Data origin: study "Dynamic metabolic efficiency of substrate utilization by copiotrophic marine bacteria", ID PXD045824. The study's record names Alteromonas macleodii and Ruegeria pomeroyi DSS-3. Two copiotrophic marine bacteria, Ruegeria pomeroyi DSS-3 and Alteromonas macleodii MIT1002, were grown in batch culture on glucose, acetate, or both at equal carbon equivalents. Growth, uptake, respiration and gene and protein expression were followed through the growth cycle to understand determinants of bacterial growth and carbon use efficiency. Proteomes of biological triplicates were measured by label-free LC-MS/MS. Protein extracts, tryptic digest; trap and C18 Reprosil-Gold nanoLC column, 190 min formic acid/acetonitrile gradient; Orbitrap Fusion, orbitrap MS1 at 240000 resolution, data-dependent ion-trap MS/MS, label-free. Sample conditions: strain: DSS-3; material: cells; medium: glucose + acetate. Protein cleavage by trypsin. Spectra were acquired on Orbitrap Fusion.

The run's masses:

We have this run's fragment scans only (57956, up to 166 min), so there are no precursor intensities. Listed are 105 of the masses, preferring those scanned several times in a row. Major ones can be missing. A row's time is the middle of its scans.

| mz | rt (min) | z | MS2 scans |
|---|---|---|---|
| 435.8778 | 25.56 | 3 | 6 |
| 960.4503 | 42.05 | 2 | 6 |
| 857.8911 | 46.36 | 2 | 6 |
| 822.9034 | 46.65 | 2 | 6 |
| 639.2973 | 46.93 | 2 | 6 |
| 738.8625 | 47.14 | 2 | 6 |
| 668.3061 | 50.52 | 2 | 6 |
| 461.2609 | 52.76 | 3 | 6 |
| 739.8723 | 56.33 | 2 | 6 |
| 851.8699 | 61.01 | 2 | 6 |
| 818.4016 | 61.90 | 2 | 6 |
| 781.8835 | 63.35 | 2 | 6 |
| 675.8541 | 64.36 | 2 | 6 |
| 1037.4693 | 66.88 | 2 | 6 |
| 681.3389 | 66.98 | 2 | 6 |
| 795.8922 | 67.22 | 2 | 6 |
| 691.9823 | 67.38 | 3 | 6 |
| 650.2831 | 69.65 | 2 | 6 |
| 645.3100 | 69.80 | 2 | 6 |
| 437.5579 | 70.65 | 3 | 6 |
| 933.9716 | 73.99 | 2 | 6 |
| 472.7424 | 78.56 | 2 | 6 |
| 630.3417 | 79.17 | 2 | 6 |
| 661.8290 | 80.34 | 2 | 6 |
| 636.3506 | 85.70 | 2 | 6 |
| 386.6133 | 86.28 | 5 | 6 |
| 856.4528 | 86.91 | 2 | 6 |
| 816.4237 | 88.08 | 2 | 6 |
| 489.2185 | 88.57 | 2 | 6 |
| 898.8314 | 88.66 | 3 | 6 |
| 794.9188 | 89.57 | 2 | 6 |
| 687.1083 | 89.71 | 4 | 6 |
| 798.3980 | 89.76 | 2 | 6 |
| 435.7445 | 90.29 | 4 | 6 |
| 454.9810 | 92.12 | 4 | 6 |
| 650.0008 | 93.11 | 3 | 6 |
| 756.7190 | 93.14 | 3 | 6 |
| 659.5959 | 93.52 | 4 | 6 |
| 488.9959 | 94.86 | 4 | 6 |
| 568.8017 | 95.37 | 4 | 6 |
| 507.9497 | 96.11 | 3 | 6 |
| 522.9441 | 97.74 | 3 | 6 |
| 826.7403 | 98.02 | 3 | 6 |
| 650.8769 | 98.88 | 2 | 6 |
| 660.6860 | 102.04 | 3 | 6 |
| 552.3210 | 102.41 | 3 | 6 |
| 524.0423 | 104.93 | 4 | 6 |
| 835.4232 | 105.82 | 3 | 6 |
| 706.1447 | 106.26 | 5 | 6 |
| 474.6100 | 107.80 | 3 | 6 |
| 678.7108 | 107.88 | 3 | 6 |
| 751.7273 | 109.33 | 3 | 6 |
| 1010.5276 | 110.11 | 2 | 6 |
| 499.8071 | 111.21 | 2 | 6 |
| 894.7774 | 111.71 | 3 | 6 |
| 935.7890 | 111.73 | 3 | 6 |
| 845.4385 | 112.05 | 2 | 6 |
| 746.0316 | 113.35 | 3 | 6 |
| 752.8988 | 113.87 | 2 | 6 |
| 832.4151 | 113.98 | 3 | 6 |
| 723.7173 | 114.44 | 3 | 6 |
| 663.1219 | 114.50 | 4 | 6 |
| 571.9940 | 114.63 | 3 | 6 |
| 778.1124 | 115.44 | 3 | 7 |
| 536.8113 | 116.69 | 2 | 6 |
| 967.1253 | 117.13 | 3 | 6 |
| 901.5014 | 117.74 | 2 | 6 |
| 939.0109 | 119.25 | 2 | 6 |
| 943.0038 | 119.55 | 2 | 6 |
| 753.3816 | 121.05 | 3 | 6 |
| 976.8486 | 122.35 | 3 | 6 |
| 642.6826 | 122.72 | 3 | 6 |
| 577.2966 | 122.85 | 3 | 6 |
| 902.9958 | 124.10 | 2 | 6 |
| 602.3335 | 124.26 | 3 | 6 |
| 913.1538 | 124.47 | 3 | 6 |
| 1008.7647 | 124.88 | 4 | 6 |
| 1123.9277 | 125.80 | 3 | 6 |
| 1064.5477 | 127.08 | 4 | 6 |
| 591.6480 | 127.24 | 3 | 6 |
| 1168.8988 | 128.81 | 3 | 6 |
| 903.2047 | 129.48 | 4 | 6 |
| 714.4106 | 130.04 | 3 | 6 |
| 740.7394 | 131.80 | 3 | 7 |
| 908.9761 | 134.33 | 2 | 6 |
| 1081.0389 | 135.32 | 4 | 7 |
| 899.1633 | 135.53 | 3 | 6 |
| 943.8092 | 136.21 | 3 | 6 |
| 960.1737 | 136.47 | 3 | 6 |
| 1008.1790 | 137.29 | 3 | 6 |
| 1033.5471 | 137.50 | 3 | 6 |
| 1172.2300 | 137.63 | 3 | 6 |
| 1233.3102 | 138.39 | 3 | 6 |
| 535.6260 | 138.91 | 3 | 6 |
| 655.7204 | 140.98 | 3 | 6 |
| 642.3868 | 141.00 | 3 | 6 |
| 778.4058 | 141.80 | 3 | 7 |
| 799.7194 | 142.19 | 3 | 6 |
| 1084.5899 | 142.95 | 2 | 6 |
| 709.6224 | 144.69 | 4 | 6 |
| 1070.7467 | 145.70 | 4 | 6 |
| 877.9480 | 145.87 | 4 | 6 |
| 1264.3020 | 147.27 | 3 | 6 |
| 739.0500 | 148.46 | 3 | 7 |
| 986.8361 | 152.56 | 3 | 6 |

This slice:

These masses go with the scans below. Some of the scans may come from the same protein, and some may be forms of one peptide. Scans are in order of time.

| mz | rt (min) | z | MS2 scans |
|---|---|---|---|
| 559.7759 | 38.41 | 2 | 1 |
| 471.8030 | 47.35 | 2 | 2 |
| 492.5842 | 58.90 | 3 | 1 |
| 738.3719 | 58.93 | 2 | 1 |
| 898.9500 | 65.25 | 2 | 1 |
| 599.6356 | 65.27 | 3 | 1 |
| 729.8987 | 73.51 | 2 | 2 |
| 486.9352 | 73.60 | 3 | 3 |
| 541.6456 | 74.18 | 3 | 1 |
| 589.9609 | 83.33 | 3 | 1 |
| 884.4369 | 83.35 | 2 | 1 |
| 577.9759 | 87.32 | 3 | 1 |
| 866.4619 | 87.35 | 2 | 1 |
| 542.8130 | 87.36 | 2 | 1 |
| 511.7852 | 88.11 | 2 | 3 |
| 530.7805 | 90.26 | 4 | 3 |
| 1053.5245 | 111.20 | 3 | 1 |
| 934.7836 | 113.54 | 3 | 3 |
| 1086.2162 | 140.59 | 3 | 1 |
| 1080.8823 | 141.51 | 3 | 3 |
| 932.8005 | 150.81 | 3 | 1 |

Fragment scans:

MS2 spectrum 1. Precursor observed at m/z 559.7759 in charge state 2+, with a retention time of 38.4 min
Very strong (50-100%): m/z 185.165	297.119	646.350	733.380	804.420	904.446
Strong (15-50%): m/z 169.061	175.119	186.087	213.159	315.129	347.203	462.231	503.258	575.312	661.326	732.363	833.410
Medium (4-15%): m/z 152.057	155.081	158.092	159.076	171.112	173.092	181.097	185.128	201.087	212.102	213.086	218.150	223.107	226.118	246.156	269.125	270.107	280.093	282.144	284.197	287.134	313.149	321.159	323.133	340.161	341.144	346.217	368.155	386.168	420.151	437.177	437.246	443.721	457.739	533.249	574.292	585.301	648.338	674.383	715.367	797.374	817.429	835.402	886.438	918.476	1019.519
What each peak is:
y1 +R 175.119
y2 +A 246.156
y3 +T 347.203
y4 +D 462.231
y5 +L 575.312
y6 +A 646.350
y7 +S 733.380
y8 +A 804.420
b3 +EGQ 315.129
b4 +A 386.168
y1-NH3 158.092
y7-H2O 715.367
y9-H2O 2+ 457.739
b2-H2O 169.061
b3-H2O 297.119
b4-H2O 368.155
a2 159.076
a3 287.134
internal TA-H2O 155.081
internal TA 173.092
internal AL 185.128
internal GQ 186.087
Suggested sequence: EGQASALDTAR [99%]
Source protein: DUF3179 domain-containing protein (SPO2232, Q5LR97)
Apparently also in the isolation window: VIATASAGAAER (2+, m/z 558.80): b2 213.159, b3 284.197, y5 503.258, y6 574.292, y7 661.326, y8 732.363, y9 833.410, y10 904.446

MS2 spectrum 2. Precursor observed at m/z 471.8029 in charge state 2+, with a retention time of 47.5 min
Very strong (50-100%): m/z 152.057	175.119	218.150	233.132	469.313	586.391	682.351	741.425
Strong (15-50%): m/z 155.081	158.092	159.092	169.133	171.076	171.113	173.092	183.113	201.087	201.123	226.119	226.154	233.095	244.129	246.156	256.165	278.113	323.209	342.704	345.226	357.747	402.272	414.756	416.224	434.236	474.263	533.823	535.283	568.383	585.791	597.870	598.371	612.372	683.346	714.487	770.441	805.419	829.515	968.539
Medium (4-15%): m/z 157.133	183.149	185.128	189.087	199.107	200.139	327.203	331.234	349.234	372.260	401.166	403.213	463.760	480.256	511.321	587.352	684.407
What each peak is:
y2 +AK 218.150
y3 +I 331.234
y4 +A 402.272
y6 +LA 586.391
y7 +K 714.487
y7 2+ 357.747
y8 +D 829.515
b6 612.372
y2-H2O 200.139
y7-NH3 2+ 349.234
a2 201.123
Suggested sequence: LDKLAAIAK [99%]
Source protein: Ribosome-binding ATPase YchF (ychF, Q5LV85)
Apparently also in the isolation window: AEGPIEAVR (2+, m/z 471.26): y1 175.119, b2 201.087, y3 345.226, y5 587.352, y6 684.407, y7 741.425

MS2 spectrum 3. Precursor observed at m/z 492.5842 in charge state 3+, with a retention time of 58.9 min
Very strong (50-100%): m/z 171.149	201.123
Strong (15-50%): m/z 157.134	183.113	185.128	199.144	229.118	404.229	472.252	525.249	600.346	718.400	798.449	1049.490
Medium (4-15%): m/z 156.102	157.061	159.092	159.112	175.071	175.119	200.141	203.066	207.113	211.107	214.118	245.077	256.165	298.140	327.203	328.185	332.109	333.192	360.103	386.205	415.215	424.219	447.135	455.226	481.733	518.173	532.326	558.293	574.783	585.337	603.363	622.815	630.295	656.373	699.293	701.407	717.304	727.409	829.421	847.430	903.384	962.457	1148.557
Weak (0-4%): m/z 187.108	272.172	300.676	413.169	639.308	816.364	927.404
What each peak is:
y2 +WK 333.192
y3 +A 404.229
y4 +K 532.326
y5 +A 603.363
y7 +ED 847.430
y7 2+ 424.219
y8 +D 962.457
y8 2+ 481.733
y9 +S 1049.490
y9 2+ 525.249
y10 +V 1148.557
y10 2+ 574.783
y11 2+ +E 639.308
b2 +VV 199.144
b3 +E 328.185
y7-H2O 829.421
y7-H2O 2+ 415.215
y11-H2O 2+ 630.295
a2 171.149
internal VS-CO 159.112
internal SD-CO 175.071
internal VS 187.108
internal AK 200.141
internal VE-CO 201.123
internal SD 203.066
internal VE-H2O 211.107
internal VE 229.118
internal DE 245.077
internal SDE 332.109
internal DED 360.103
internal DAKA 386.205
internal SDED 447.135
immonium W 159.092
Suggested sequence: VVEVSDEDAKAWK [99%]
Source protein: Ribosome-binding ATPase YchF (ychF, Q5LV85)

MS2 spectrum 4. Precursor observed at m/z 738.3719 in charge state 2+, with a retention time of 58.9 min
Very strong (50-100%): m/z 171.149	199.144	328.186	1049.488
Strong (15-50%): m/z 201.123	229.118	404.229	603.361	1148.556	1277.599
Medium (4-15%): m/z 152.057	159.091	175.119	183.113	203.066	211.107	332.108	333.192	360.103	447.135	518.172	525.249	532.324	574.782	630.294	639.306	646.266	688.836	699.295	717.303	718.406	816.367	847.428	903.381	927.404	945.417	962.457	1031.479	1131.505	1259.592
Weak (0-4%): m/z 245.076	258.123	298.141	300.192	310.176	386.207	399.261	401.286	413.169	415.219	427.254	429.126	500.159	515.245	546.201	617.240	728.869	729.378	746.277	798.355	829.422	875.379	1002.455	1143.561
Same neutral mass as scan 3, in a different charge state and at about the same time. The peaks in common include scan 3's y5, y7, y8, y9, y9 2+, y10, y10 2+ and y11 2+.
What each peak is:
y2 +WK 333.192
y3 +A 404.229
y4 +K 532.324
y5 +A 603.361
y7 +ED 847.428
y8 +D 962.457
y9 +S 1049.488
y9 2+ 525.249
y10 +V 1148.556
y10 2+ 574.782
y11 +E 1277.599
y11 2+ 639.306
y12 2+ +V 688.836
b2 +VV 199.144
b3 +E 328.186
b4 +V 427.254
b11 1143.561
y7-H2O 829.422
y9-H2O 1031.479
y11-H2O 1259.592
y11-H2O 2+ 630.294
b3-H2O 310.176
a2 171.149
a3 300.192
a4 399.261
internal VE-CO 201.123
internal SD 203.066
internal VE-H2O 211.107
internal VE 229.118
internal DE 245.076
internal AW 258.123
internal SDE 332.108
internal DED 360.103
internal VEVS 415.219
internal SDED 447.135
immonium W 159.091
Suggested sequence: VVEVSDEDAKAWK [99%]
Source protein: Ribosome-binding ATPase YchF (ychF, Q5LV85)

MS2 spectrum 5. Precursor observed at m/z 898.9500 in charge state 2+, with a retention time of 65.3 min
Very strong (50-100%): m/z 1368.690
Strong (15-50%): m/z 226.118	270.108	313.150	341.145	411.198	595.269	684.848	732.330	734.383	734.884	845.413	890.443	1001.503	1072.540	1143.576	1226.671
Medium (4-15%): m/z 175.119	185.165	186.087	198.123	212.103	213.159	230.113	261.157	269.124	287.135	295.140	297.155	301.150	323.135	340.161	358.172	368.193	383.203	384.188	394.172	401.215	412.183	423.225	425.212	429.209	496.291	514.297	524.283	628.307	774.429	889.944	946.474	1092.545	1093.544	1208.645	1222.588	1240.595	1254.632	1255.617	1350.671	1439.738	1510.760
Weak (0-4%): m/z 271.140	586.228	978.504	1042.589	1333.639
What each peak is:
y3 +FEK 423.225
y5 +GD 595.269
y6 +H 732.330
y7 +I 845.413
y9 +GV 1001.503
y10 +A 1072.540
y11 +A 1143.576
y13 +PQ 1368.690
y13 2+ 684.848
y14 +A 1439.738
y15 +A 1510.760
b2 +QG 186.087
b3 +T 287.135
b4 +A 358.172
b5 +A 429.209
y13-H2O 1350.671
b3-H2O 269.124
b3-NH3 270.108
b4-H2O 340.161
b4-NH3 341.145
b5-H2O 411.198
b5-NH3 412.183
a5 401.215
precursor-H2O 2+ 889.944
precursor-NH3 2+ 890.443
internal VI-CO 185.165
internal PQ-CO 198.123
internal GTA-H2O 212.103
internal VI 213.159
internal PQ 226.118
internal GTA 230.113
internal QAA 271.140
internal APQ 297.155
internal GTAA 301.150
internal AAPQ 368.193
internal PQAAG 425.212
internal PQAAGV 524.283
Suggested sequence: QGTAAPQAAGVIHGDFEK [99%]
Source protein: Ribosome-binding ATPase YchF (ychF, Q5LV85)

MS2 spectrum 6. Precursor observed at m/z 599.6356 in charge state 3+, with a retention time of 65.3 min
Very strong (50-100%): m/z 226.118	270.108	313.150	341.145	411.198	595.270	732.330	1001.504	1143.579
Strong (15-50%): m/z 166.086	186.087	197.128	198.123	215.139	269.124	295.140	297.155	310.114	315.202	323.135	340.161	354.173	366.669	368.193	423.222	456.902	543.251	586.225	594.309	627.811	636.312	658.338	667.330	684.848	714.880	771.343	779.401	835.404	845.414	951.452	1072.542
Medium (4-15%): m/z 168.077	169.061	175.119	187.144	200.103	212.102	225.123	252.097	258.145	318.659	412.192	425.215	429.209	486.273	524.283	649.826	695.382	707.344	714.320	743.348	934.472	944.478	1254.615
Same neutral mass as scan 5, in a different charge state and at about the same time. Shared peaks include scan 5's y3, y5, y6, y7, y9, y10, y11 and y13 2+.
What each peak is:
y3 +FEK 423.222
y5 +GD 595.270
y6 +H 732.330
y6 2+ 366.669
y7 +I 845.414
y8 +V 944.478
y9 +G 1001.504
y10 +A 1072.542
y11 +A 1143.579
y13 2+ +PQ 684.848
b2 +QG 186.087
b5 +TAA 429.209
y2-H2O 258.145
y6-H2O 714.320
y12-NH3 1254.615
y12-NH3 2+ 627.811
b2-H2O 168.077
b2-NH3 169.061
b3-H2O 269.124
b3-NH3 270.108
b4-H2O 340.161
b4-NH3 341.145
b5-H2O 411.198
b8-H2O 707.344
b10-H2O 835.404
b11-H2O 934.472
internal PQ-CO 198.123
internal QA 200.103
internal PQ 226.118
internal APQ 297.155
internal HGD 310.114
internal AAPQ 368.193
internal PQAAG 425.215
internal PQAAGV 524.283
Suggested sequence: QGTAAPQAAGVIHGDFEK [99%]
Source protein: Ribosome-binding ATPase YchF (ychF, Q5LV85)
Apparently also in the isolation window: RADEAPMITLATAHPAK (3+, m/z 598.32): y3 315.202, b5 543.251, y7 695.382, b7 771.343

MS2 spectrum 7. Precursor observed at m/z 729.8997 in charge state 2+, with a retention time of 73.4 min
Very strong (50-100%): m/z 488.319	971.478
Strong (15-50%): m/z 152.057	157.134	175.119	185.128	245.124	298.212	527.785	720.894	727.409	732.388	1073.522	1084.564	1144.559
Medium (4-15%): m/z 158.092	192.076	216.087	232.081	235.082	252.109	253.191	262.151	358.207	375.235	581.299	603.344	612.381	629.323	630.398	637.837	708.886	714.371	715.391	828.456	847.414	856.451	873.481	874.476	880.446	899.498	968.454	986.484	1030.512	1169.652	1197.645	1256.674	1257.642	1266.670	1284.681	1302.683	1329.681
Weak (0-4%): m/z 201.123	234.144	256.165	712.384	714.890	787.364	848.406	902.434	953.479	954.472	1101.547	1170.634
What each peak is:
y1 +R 175.119
y2 +S 262.151
y3 +L 375.235
y4 +L 488.319
y5 +D 603.344
y6 +E 732.388
y7 +D 847.414
y10 2+ +ASR 581.299
y11 2+ +L 637.837
b2 +LA 185.128
b3 +L 298.212
b6 +ASR 612.381
b7 +D 727.409
b8 +E 856.451
b9 +D 971.478
b10 +L 1084.564
b11 +L 1197.645
b12 +S 1284.681
y1-NH3 158.092
y2-NH3 245.124
y3-NH3 358.207
y6-H2O 714.371
y8-NH3 986.484
y9-NH3 1073.522
y10-NH3 1144.559
y11-NH3 1257.642
y11-NH3 2+ 629.323
b12-H2O 1266.670
a2 157.134
a8 828.456
a11 1169.652
precursor-H2O 2+ 720.894
internal LS 201.123
internal ALA 256.165
Suggested sequence: LALASRDEDLLSR [99%]
Source protein: Thiamine-phosphate pyrophosphorylase, putative (SPO2056, Q5LRR9)

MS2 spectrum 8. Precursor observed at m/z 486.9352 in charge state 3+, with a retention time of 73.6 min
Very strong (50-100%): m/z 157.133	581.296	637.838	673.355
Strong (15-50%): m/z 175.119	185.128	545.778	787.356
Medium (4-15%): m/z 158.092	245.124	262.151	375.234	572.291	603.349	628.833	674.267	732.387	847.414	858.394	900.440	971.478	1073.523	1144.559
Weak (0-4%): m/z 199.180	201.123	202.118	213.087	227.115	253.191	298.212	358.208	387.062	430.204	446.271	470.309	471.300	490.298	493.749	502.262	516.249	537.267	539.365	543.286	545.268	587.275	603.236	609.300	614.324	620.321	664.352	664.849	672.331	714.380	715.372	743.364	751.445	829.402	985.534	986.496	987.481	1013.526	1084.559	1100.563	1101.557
Same neutral mass as scan 7, in a different charge state and at about the same time. Recurring here: that scan's y1, y2, y3, y5, y6, y7, y10 2+ and y11 2+.
What each peak is:
y1 +R 175.119
y2 +S 262.151
y3 +L 375.234
y5 +DL 603.349
y6 +E 732.387
y7 +D 847.414
y8 2+ +R 502.262
y9 2+ +S 545.778
y10 2+ +A 581.296
y11 2+ +L 637.838
y12 2+ +A 673.355
b2 +LA 185.128
b3 +L 298.212
b9 971.478
b10 +L 1084.559
y1-NH3 158.092
y2-NH3 245.124
y3-NH3 358.208
y4-H2O 470.309
y6-H2O 714.380
y7-H2O 829.402
y8-NH3 986.496
y8-NH3 2+ 493.749
y9-NH3 1073.523
y9-NH3 2+ 537.267
y10-NH3 1144.559
y10-H2O 2+ 572.291
y11-H2O 2+ 628.833
y12-H2O 2+ 664.352
y12-NH3 2+ 664.849
a2 157.133
internal LS 201.123
internal ASRD 430.204
Suggested sequence: LALASRDEDLLSR [99%]
Source protein: Thiamine-phosphate pyrophosphorylase, putative (SPO2056, Q5LRR9)

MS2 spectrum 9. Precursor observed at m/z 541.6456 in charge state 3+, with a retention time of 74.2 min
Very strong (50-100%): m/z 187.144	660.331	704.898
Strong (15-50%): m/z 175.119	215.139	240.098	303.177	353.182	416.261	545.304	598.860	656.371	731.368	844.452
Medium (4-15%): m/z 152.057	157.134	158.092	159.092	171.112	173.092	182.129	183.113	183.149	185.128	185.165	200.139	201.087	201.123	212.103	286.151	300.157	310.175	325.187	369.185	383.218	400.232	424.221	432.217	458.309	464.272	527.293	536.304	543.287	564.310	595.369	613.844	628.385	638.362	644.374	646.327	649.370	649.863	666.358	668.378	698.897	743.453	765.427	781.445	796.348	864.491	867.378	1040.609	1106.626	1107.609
What each peak is:
y1 +R 175.119
y2 +Q 303.177
y3 +E 432.217
y4 +L 545.304
y5 +V 644.374
y9 1040.609
y10 2+ +R 598.860
y11 2+ +D 656.371
y12 2+ +P 704.898
b2 +TL 215.139
y1-NH3 158.092
y2-NH3 286.151
y4-H2O 527.293
a2 187.144
internal TV-H2O 183.113
internal TV 201.123
internal PDR 369.185
internal PDRPTV 666.358
Suggested sequence: TLPDRPTVVVLEQR [99%]
Source protein: Zn-dependent hydrolase (SPO3068, Q5LNY5)

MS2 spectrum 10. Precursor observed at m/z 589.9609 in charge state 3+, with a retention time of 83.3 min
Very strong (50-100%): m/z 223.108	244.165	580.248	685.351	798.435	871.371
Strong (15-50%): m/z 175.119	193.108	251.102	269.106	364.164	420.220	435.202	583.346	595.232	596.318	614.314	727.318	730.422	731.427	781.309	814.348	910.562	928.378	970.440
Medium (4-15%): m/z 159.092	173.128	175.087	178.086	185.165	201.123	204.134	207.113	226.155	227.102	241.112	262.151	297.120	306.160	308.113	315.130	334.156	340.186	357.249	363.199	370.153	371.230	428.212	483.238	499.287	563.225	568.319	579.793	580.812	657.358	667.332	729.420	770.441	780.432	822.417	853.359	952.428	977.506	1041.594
What each peak is:
y1 +R 175.119
y2 +S 262.151
y3 +T 363.199
y4 +G 420.220
y5 +C(cam) 580.248
y6 +F 727.318
y6 2+ 364.164
y7 +S 814.348
y8 +G 871.371
y9 +V 970.440
b3 +KEL 371.230
b5 +GA 499.287
b6 +D 614.314
b7 +A 685.351
b8 +I 798.435
y5-NH3 563.225
y8-H2O 853.359
y9-H2O 952.428
b8-H2O 780.432
a7 657.358
a8 770.441
internal GADA 315.130
Suggested sequence: KELGADAIVGSFC(cam)GTSR [99%]
Source protein: Thiamine-phosphate pyrophosphorylase, putative (SPO2056, Q5LRR9)
Apparently also in the isolation window: SYFWC(cam)AC(cam)GK (2+, m/z 589.74): y2 204.134, b2 251.102, y4 435.202, y5 595.232, y6 781.309, y7 928.378

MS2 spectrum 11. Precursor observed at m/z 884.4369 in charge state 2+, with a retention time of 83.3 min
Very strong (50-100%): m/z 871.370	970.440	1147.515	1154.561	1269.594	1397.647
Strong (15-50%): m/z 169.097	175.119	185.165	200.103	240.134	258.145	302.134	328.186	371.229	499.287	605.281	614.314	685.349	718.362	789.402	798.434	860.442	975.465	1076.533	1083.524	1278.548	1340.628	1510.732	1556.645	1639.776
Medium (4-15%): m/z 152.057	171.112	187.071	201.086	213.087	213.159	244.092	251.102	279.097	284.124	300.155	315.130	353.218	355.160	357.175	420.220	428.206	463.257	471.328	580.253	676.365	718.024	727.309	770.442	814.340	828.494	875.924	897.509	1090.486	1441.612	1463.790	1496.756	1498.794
The same neutral mass as scan 10, in a different charge state and at about the same time. The peaks in common include scan 10's b6, b7, b8, y1, y4, y5, y8 and y9.
What each peak is:
y1 +R 175.119
y4 +GTS 420.220
y5 +C(cam) 580.253
y8 +GSF 871.370
y9 +V 970.440
y10 +I 1083.524
y11 +A 1154.561
y12 +D 1269.594
y13 +A 1340.628
y14 +G 1397.647
y15 +L 1510.732
y16 +E 1639.776
b2 +KE 258.145
b3 +L 371.229
b5 +GA 499.287
b6 +D 614.314
b7 +A 685.349
b8 +I 798.434
b9 +V 897.509
b2-H2O 240.134
b3-H2O 353.218
a8 770.442
precursor-NH3 2+ 875.924
internal LG 171.112
internal AD 187.071
internal GAD 244.092
internal ELG 300.155
internal GADA 315.130
internal LGAD 357.175
Suggested sequence: KELGADAIVGSFC(cam)GTSR [99%]
Source protein: Thiamine-phosphate pyrophosphorylase, putative (SPO2056, Q5LRR9)
Apparently also in the isolation window: VIDYMGDDAAIC(cam)QAAR (2+, m/z 884.90): b2 213.159, b3 328.186, y5 605.281, y6 718.362, y7 789.402, y8 860.442, y9 975.465, y10 1090.486, y11 1147.515, y12 1278.548, y13 1441.612, y14 1556.645

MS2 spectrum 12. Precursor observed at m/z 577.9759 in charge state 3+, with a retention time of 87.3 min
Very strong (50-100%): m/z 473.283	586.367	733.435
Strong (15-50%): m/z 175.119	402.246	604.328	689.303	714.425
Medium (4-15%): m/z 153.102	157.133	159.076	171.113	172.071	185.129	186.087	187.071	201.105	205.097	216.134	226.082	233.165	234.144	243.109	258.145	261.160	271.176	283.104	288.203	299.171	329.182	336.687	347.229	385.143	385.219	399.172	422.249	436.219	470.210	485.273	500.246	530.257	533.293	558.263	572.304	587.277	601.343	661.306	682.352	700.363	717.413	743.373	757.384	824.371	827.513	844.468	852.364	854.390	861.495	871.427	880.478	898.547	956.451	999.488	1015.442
What each peak is:
y1 +R 175.119
y2 +I 288.203
y3 +N 402.246
y4 +A 473.283
y5 +L 586.367
y6 +F 733.435
y7 +Q 861.495
b6 530.257
b7 +G 587.277
b8 +L 700.363
b9 +G 757.384
b10 +N 871.427
b10 2+ 436.219
b11 +Q 999.488
b11 2+ 500.246
y2-NH3 271.176
y3-NH3 385.219
y7-NH3 844.468
b8-H2O 682.352
precursor-NH3 3+ 572.304
internal LA-CO 157.133
internal AS 159.076
internal GL 171.113
internal GN 172.071
internal LA 185.129
internal AN 186.087
internal GE 187.071
internal SK 216.134
internal FL-CO 233.165
internal NQ 243.109
internal FL 261.160
internal LAN 299.171
Suggested sequence: GASKGEGLGNQFLANIR [99%]
Source protein: Ribosome-binding ATPase YchF (ychF, Q5LV85)

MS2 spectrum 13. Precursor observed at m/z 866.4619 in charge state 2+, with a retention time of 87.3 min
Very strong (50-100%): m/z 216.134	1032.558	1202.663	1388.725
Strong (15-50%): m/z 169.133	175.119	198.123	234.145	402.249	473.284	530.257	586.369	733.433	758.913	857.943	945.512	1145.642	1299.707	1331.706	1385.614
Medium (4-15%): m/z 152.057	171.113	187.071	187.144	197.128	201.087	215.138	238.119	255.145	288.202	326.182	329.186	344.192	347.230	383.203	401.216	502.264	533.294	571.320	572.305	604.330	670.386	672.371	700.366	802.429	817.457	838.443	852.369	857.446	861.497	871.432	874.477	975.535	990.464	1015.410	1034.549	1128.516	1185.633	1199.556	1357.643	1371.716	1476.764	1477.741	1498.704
The same neutral mass as scan 12, at another charge and at about the same time. The peaks in common include that scan's b10, y1, y2, y3, y4, y5, y6 and y7.
What each peak is:
y1 +R 175.119
y2 +I 288.202
y3 +N 402.249
y4 +A 473.284
y5 +L 586.369
y6 +F 733.433
y7 +Q 861.497
y8 +N 975.535
y9 +G 1032.558
y10 +L 1145.642
y11 +G 1202.663
y12 +E 1331.706
y13 +G 1388.725
y14 2+ +K 758.913
y15 2+ +S 802.429
b4 344.192
b5 +G 401.216
b6 +E 530.257
b8 +GL 700.366
b10 +GN 871.432
y11-NH3 1185.633
y13-NH3 1371.716
b4-H2O 326.182
b5-H2O 383.203
a6 502.264
a8 672.371
precursor-H2O 2+ 857.446
precursor-NH3 2+ 857.943
internal GL 171.113
internal GE 187.071
internal SK-H2O 198.123
internal SK 216.134
Suggested sequence: GASKGEGLGNQFLANIR [99%]
Source protein: Ribosome-binding ATPase YchF (ychF, Q5LV85)

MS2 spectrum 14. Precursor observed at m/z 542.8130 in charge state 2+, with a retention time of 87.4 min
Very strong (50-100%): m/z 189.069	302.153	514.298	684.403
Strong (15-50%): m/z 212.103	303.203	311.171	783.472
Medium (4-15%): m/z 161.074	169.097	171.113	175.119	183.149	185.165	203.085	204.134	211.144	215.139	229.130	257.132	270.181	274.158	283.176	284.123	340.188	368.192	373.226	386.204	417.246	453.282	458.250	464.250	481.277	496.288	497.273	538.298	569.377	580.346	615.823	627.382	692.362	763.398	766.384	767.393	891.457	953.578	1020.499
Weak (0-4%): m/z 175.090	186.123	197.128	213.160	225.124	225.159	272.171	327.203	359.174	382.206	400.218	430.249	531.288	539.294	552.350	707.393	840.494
What each peak is:
y2 +GK 204.134
y3 +V 303.203
y4 +N 417.246
y5 +P 514.298
y6 +L 627.382
y7 +G 684.403
y8 +V 783.472
y10 +GI 953.578
b2 +MG 189.069
b3 +I 302.153
y2-H2O 186.123
y4-NH3 400.218
y5-NH3 497.273
a2 161.074
a3 274.158
internal GI 171.113
internal IV-CO 185.165
internal PN 212.103
internal IV 213.160
internal GIV 270.181
internal PNV 311.171
internal GIVG 327.203
internal PNVG 368.192
internal GLPN 382.206
Suggested sequence: MGIVGLPNVGK [99%]
Source protein: Ribosome-binding ATPase YchF (ychF, Q5LV85)
Apparently also in the isolation window: LPADPLEQAPHPWR (3+, m/z 542.95): y1 175.119, b2 211.144, y3 458.250, y5 692.362, y6 763.398, y7 891.457, y8 1020.499

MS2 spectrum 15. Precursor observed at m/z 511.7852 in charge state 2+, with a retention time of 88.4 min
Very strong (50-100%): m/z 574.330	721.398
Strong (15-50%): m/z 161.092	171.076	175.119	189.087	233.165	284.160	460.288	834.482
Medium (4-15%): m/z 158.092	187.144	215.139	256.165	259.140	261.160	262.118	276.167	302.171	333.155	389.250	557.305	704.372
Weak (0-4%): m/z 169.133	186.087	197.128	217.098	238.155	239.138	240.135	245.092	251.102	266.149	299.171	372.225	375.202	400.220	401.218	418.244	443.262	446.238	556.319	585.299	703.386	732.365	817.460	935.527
What each peak is:
y1 +R 175.119
y2 +T 276.167
y3 +L 389.250
y4 +A 460.288
y5 +N 574.330
y6 +F 721.398
y7 +L 834.482
y8 +T 935.527
b2 +ST 189.087
b3 +L 302.171
y1-NH3 158.092
y2-NH3 259.140
y3-NH3 372.225
y4-NH3 443.262
y5-H2O 556.319
y5-NH3 557.305
y6-H2O 703.386
y6-NH3 704.372
y7-NH3 817.460
b2-H2O 171.076
b3-H2O 284.160
a2 161.092
internal NA 186.087
internal TL-CO 187.144
internal TL-H2O 197.128
internal TL 215.139
internal LF-CO 233.165
internal LF 261.160
internal FN 262.118
internal NAL 299.171
internal FNA 333.155
internal LFN 375.202
internal NALT 400.220
internal LFNA 446.238
Suggested sequence: STLFNALTR [99%]
Source protein: Ribosome-binding ATPase YchF (ychF, Q5LV85)

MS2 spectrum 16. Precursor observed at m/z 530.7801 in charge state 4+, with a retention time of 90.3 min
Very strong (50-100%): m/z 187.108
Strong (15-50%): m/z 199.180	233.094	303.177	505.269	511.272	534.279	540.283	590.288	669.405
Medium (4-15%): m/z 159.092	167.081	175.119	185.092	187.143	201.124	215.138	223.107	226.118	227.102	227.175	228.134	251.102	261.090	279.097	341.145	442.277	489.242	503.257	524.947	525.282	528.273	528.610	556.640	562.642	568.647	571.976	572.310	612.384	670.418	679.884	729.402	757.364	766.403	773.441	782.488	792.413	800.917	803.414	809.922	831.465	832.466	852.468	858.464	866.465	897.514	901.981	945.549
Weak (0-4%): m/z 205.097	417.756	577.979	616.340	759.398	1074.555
What each peak is: no ion series assigned
Suggested sequence: unassigned

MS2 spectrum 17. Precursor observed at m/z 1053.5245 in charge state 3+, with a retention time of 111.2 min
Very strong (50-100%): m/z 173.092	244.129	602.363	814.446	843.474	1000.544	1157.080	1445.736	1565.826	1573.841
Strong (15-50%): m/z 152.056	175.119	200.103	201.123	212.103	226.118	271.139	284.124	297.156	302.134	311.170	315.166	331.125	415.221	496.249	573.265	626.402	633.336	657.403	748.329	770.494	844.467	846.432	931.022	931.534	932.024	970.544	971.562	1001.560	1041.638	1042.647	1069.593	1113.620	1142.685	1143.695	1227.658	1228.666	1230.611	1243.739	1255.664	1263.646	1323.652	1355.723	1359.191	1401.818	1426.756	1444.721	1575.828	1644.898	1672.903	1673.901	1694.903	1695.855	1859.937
What each peak is:
y5 602.363
y7 +PD 814.446
y9 +GV 970.544
y10 +V 1069.593
y12 +GE 1255.664
y15 +PNV 1565.826
y21 2+ 1157.080
y22 2+ +F 1230.611
b2 +TA 173.092
b3 +A 244.129
b4 +A 315.166
b3-H2O 226.118
b4-H2O 297.156
b6-H2O 496.249
internal AAQ 271.139
internal PDA 284.124
internal PNV 311.170
internal PFC(cam)TIE 748.329
Suggested sequence: TAAAQAANFPFC(cam)TIEPNVGEVGVPDARLDK [90%]
Source protein: Ribosome-binding ATPase YchF (ychF, Q5LV85)
Apparently also in the isolation window: TNDEAGDGTTTATVLAQAIVR (2+, m/z 1052.53): y1 175.119, b3 331.125, y6 657.403, y7 770.494, y10 1041.638, y11 1142.685, y12 1243.739, y17 1644.898

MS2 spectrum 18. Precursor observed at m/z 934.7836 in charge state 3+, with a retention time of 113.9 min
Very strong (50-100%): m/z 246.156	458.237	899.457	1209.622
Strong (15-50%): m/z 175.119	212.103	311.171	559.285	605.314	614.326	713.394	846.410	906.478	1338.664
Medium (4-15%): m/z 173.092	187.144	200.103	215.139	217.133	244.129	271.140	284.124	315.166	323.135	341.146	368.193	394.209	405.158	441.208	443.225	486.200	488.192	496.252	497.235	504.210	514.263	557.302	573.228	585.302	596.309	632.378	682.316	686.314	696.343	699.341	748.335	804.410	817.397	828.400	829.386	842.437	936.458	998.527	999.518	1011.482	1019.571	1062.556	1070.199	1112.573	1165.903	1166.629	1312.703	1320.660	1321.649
Against scan 17, the neutral mass is about 356.22 Da lighter. Shared peaks include scan 17's b2, b3 and b4. Shifted by that mass: scan 17's y9 to 614.326 (y6 here), y12 to 899.457 (y9 here), y15 to 1209.622 (y12 here).
What each peak is:
y1 +R 175.119
y2 +A 246.156
y4 +PD 458.237
y5 +V 557.302
y6 +G 614.326
y7 +V 713.394
y8 +E 842.437
y9 +G 899.457
y10 +V 998.527
y11 +N 1112.573
y12 +P 1209.622
y12 2+ 605.314
y13 +E 1338.664
b2 +TA 173.092
b3 +A 244.129
b4 +A 315.166
b5 +Q 443.225
b6 +A 514.263
b7 +A 585.302
b8 +N 699.341
b9 +F 846.410
y4-NH3 441.208
y13-H2O 1320.660
y13-NH3 1321.649
b6-H2O 496.252
b6-NH3 497.235
b8-NH3 682.316
b9-H2O 828.400
b9-NH3 829.386
internal TI-CO 187.144
internal AQ 200.103
internal PN 212.103
internal TI 215.139
internal AAQ 271.140
internal PDA 284.124
internal PNV 311.171
internal EPN-H2O 323.135
internal EPN 341.146
internal PNVG 368.193
internal PFC(cam) 405.158
internal C(cam)TIE 504.210
internal PFC(cam)TIE 748.335
Suggested sequence: TAAAQAANFPFC(cam)TIEPNVGEVGVPDAR [90%]
Source protein: Ribosome-binding ATPase YchF (ychF, Q5LV85)

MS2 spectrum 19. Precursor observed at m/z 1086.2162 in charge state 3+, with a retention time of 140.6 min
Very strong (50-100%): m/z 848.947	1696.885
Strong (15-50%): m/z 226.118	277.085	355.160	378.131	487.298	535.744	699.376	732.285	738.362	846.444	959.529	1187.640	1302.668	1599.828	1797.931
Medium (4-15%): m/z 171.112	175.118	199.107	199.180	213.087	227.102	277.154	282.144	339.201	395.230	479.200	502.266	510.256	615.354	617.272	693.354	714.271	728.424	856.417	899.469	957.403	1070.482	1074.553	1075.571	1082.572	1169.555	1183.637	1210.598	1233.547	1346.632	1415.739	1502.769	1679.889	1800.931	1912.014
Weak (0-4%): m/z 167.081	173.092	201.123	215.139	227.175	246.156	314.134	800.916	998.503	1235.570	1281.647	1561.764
What each peak is:
y1 +R 175.118
y2 +A 246.156
y4 +QL 487.298
y6 +PD 699.376
y7 +F 846.444
y8 +L 959.529
y9 +D 1074.553
y10 +L 1187.640
y11 +D 1302.668
y12 +I 1415.739
y13 +S 1502.769
y14 +P 1599.828
y15 +P 1696.885
y15 2+ 848.947
y16 +T 1797.931
y16 2+ 899.469
b2 +M(ox)E 277.085
b3 +T 378.131
b6 +PEQ 732.285
b8 +PQ 957.403
b9 +L 1070.482
b10 +Y 1233.547
b11 +L 1346.632
b2-CH4SO 213.087
b3-CH4SO 314.134
b6-H2O 714.271
internal TP-CO 171.112
internal TP 199.107
internal LI-CO 199.180
internal SI 201.123
internal IT 215.139
internal QP 226.118
internal PE 227.102
internal LI 227.175
internal LY 277.154
internal PPS 282.144
internal PQL 339.201
internal PEQ 355.160
internal PPSI 395.230
internal PQLY 502.266
internal PPSID 510.256
internal PEQPQL 693.354
Suggested sequence: M(ox)ETPEQPQLYLITPPSIDLDLFPDQLAR [99%]
Source protein: Thiamine-phosphate pyrophosphorylase, putative (SPO2056, Q5LRR9)

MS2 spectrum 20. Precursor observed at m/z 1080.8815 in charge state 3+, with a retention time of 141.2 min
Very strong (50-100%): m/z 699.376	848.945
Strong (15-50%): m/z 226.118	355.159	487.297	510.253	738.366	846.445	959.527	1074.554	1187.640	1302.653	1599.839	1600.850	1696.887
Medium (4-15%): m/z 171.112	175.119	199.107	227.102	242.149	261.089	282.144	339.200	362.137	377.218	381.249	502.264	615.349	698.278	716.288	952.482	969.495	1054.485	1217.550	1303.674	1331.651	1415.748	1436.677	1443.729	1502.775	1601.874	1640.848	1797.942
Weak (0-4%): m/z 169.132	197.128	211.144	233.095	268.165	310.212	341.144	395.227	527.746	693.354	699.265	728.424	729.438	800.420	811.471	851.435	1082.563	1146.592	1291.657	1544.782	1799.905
Compared with scan 19, this peptide measures about 16.00 Da lighter. Recurring here: that scan's y10, y11, y12, y13, y14, y15, y15 2+ and y16. Moved by the same mass: scan 19's b2 to 261.089, b3 to 362.137, b6 to 716.288, b9 to 1054.485, b10 to 1217.550.
What each peak is:
y1 +R 175.119
y4 +QLA 487.297
y6 +PD 699.376
y7 +F 846.445
y8 +L 959.527
y9 +D 1074.554
y10 +L 1187.640
y11 +D 1302.653
y12 +I 1415.748
y13 +S 1502.775
y14 +P 1599.839
y14 2+ 800.420
y15 +P 1696.887
y15 2+ 848.945
y16 +T 1797.942
b2 +ME 261.089
b3 +T 362.137
b6 +PEQ 716.288
b9 +PQL 1054.485
b10 +Y 1217.550
b6-H2O 698.278
b6-NH3 699.265
a2 233.095
internal TP-CO 171.112
internal TP 199.107
internal QP 226.118
internal PE 227.102
internal QL 242.149
internal PPS 282.144
internal PQL 339.200
internal PDQ 341.144
internal PEQ 355.159
internal PPSI 395.227
internal PQLY 502.264
internal PPSID 510.253
internal PQLYL 615.349
internal PEQPQL 693.354
y14 M+1 1600.850
Suggested sequence: METPEQPQLYLITPPSIDLDLFPDQLAR [90%]
Source protein: Thiamine-phosphate pyrophosphorylase, putative (SPO2056, Q5LRR9)

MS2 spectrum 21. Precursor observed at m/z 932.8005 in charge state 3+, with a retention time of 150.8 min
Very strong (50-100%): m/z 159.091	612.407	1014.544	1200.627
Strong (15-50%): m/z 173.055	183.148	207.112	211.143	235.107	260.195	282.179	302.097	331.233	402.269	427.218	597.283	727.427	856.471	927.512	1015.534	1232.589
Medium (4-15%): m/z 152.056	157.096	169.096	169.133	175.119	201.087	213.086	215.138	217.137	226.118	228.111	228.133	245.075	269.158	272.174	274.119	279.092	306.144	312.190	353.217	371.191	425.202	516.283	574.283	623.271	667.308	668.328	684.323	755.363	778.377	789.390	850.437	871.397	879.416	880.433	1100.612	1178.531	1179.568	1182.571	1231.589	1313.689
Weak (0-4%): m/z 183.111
What each peak is:
y2 +LK 260.195
y3 +A 331.233
y4 +A 402.269
y6 +PL 612.407
y7 +D 727.427
y8 +E 856.471
y9 +A 927.512
y10 +S 1014.544
y11 +W 1200.627
y12 +I 1313.689
b2 +SF 235.107
b3 +A 306.144
b5 +PI 516.283
b8 +TDF 879.416
b11 +FGV 1182.571
a2 207.112
internal GV 157.096
internal AP 169.096
internal GD 173.055
internal PI-CO 183.148
internal AE 201.087
internal PI 211.143
internal DP 213.086
internal IT 215.138
internal DE 245.075
internal WS 274.119
internal API 282.179
internal GDE 302.097
internal PIT 312.190
internal PLAA 353.217
internal PITD 427.218
internal PITDF 574.283
immonium W 159.091
Suggested sequence: SFAPITDFFGVGDEIWSAEDPLAALK [99%]
Source protein: Thiamine-phosphate pyrophosphorylase, putative (SPO2056, Q5LRR9)

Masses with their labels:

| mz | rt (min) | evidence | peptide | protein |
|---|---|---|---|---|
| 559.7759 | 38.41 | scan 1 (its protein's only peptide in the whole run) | EGQASALDTAR | DUF3179 domain-containing protein (Q5LR97) (rests on one peptide) |
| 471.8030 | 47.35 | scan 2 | LDKLAAIAK | ychF |
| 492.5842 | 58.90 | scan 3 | VVEVSDEDAKAWK | ychF |
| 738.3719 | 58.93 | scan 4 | VVEVSDEDAKAWK | ychF |
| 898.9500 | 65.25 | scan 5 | QGTAAPQAAGVIHGDFEK | ychF |
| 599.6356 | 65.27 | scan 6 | QGTAAPQAAGVIHGDFEK | ychF |
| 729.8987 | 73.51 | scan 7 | LALASRDEDLLSR | Thiamine-phosphate pyrophosphorylase, putative (Q5LRR9) |
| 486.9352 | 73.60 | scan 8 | LALASRDEDLLSR | Thiamine-phosphate pyrophosphorylase, putative (Q5LRR9) |
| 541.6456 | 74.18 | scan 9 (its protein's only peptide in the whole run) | TLPDRPTVVVLEQR | Zn-dependent hydrolase (Q5LNY5) (rests on one peptide) |
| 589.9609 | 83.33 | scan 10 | KELGADAIVGSFC(cam)GTSR | Thiamine-phosphate pyrophosphorylase, putative (Q5LRR9) |
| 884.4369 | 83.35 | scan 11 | KELGADAIVGSFC(cam)GTSR | Thiamine-phosphate pyrophosphorylase, putative (Q5LRR9) |
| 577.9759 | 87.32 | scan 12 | GASKGEGLGNQFLANIR | ychF |
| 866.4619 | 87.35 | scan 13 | GASKGEGLGNQFLANIR | ychF |
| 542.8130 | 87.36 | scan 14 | MGIVGLPNVGK | ychF |
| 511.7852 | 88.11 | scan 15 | STLFNALTR | ychF |
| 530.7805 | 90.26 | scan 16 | unknown | - |
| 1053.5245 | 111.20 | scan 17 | TAAAQAANFPFC(cam)TIEPNVGEVGVPDARLDK | ychF |
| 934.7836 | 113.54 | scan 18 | TAAAQAANFPFC(cam)TIEPNVGEVGVPDAR | ychF |
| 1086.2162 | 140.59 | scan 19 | M(ox)ETPEQPQLYLITPPSIDLDLFPDQLAR | Thiamine-phosphate pyrophosphorylase, putative (Q5LRR9) |
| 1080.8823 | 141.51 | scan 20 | METPEQPQLYLITPPSIDLDLFPDQLAR | Thiamine-phosphate pyrophosphorylase, putative (Q5LRR9) |
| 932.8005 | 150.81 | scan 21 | SFAPITDFFGVGDEIWSAEDPLAALK | Thiamine-phosphate pyrophosphorylase, putative (Q5LRR9) |

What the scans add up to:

- Scans 2, 3, 4, 5, 6, 12, 13, 14, 15, 17 and 18: 8 peptides of Ribosome-binding ATPase YchF (ychF, Q5LV85). These scans cover residues 5-60, 80-96, 181-193 and 299-316 of its 365 residues.
- Scans 7, 8, 10, 11, 19, 20 and 21: 4 peptides of Thiamine-phosphate pyrophosphorylase, putative (SPO2056, Q5LRR9). These scans cover residues 1-28, 40-52, 99-115 and 174-199 of its 206 residues.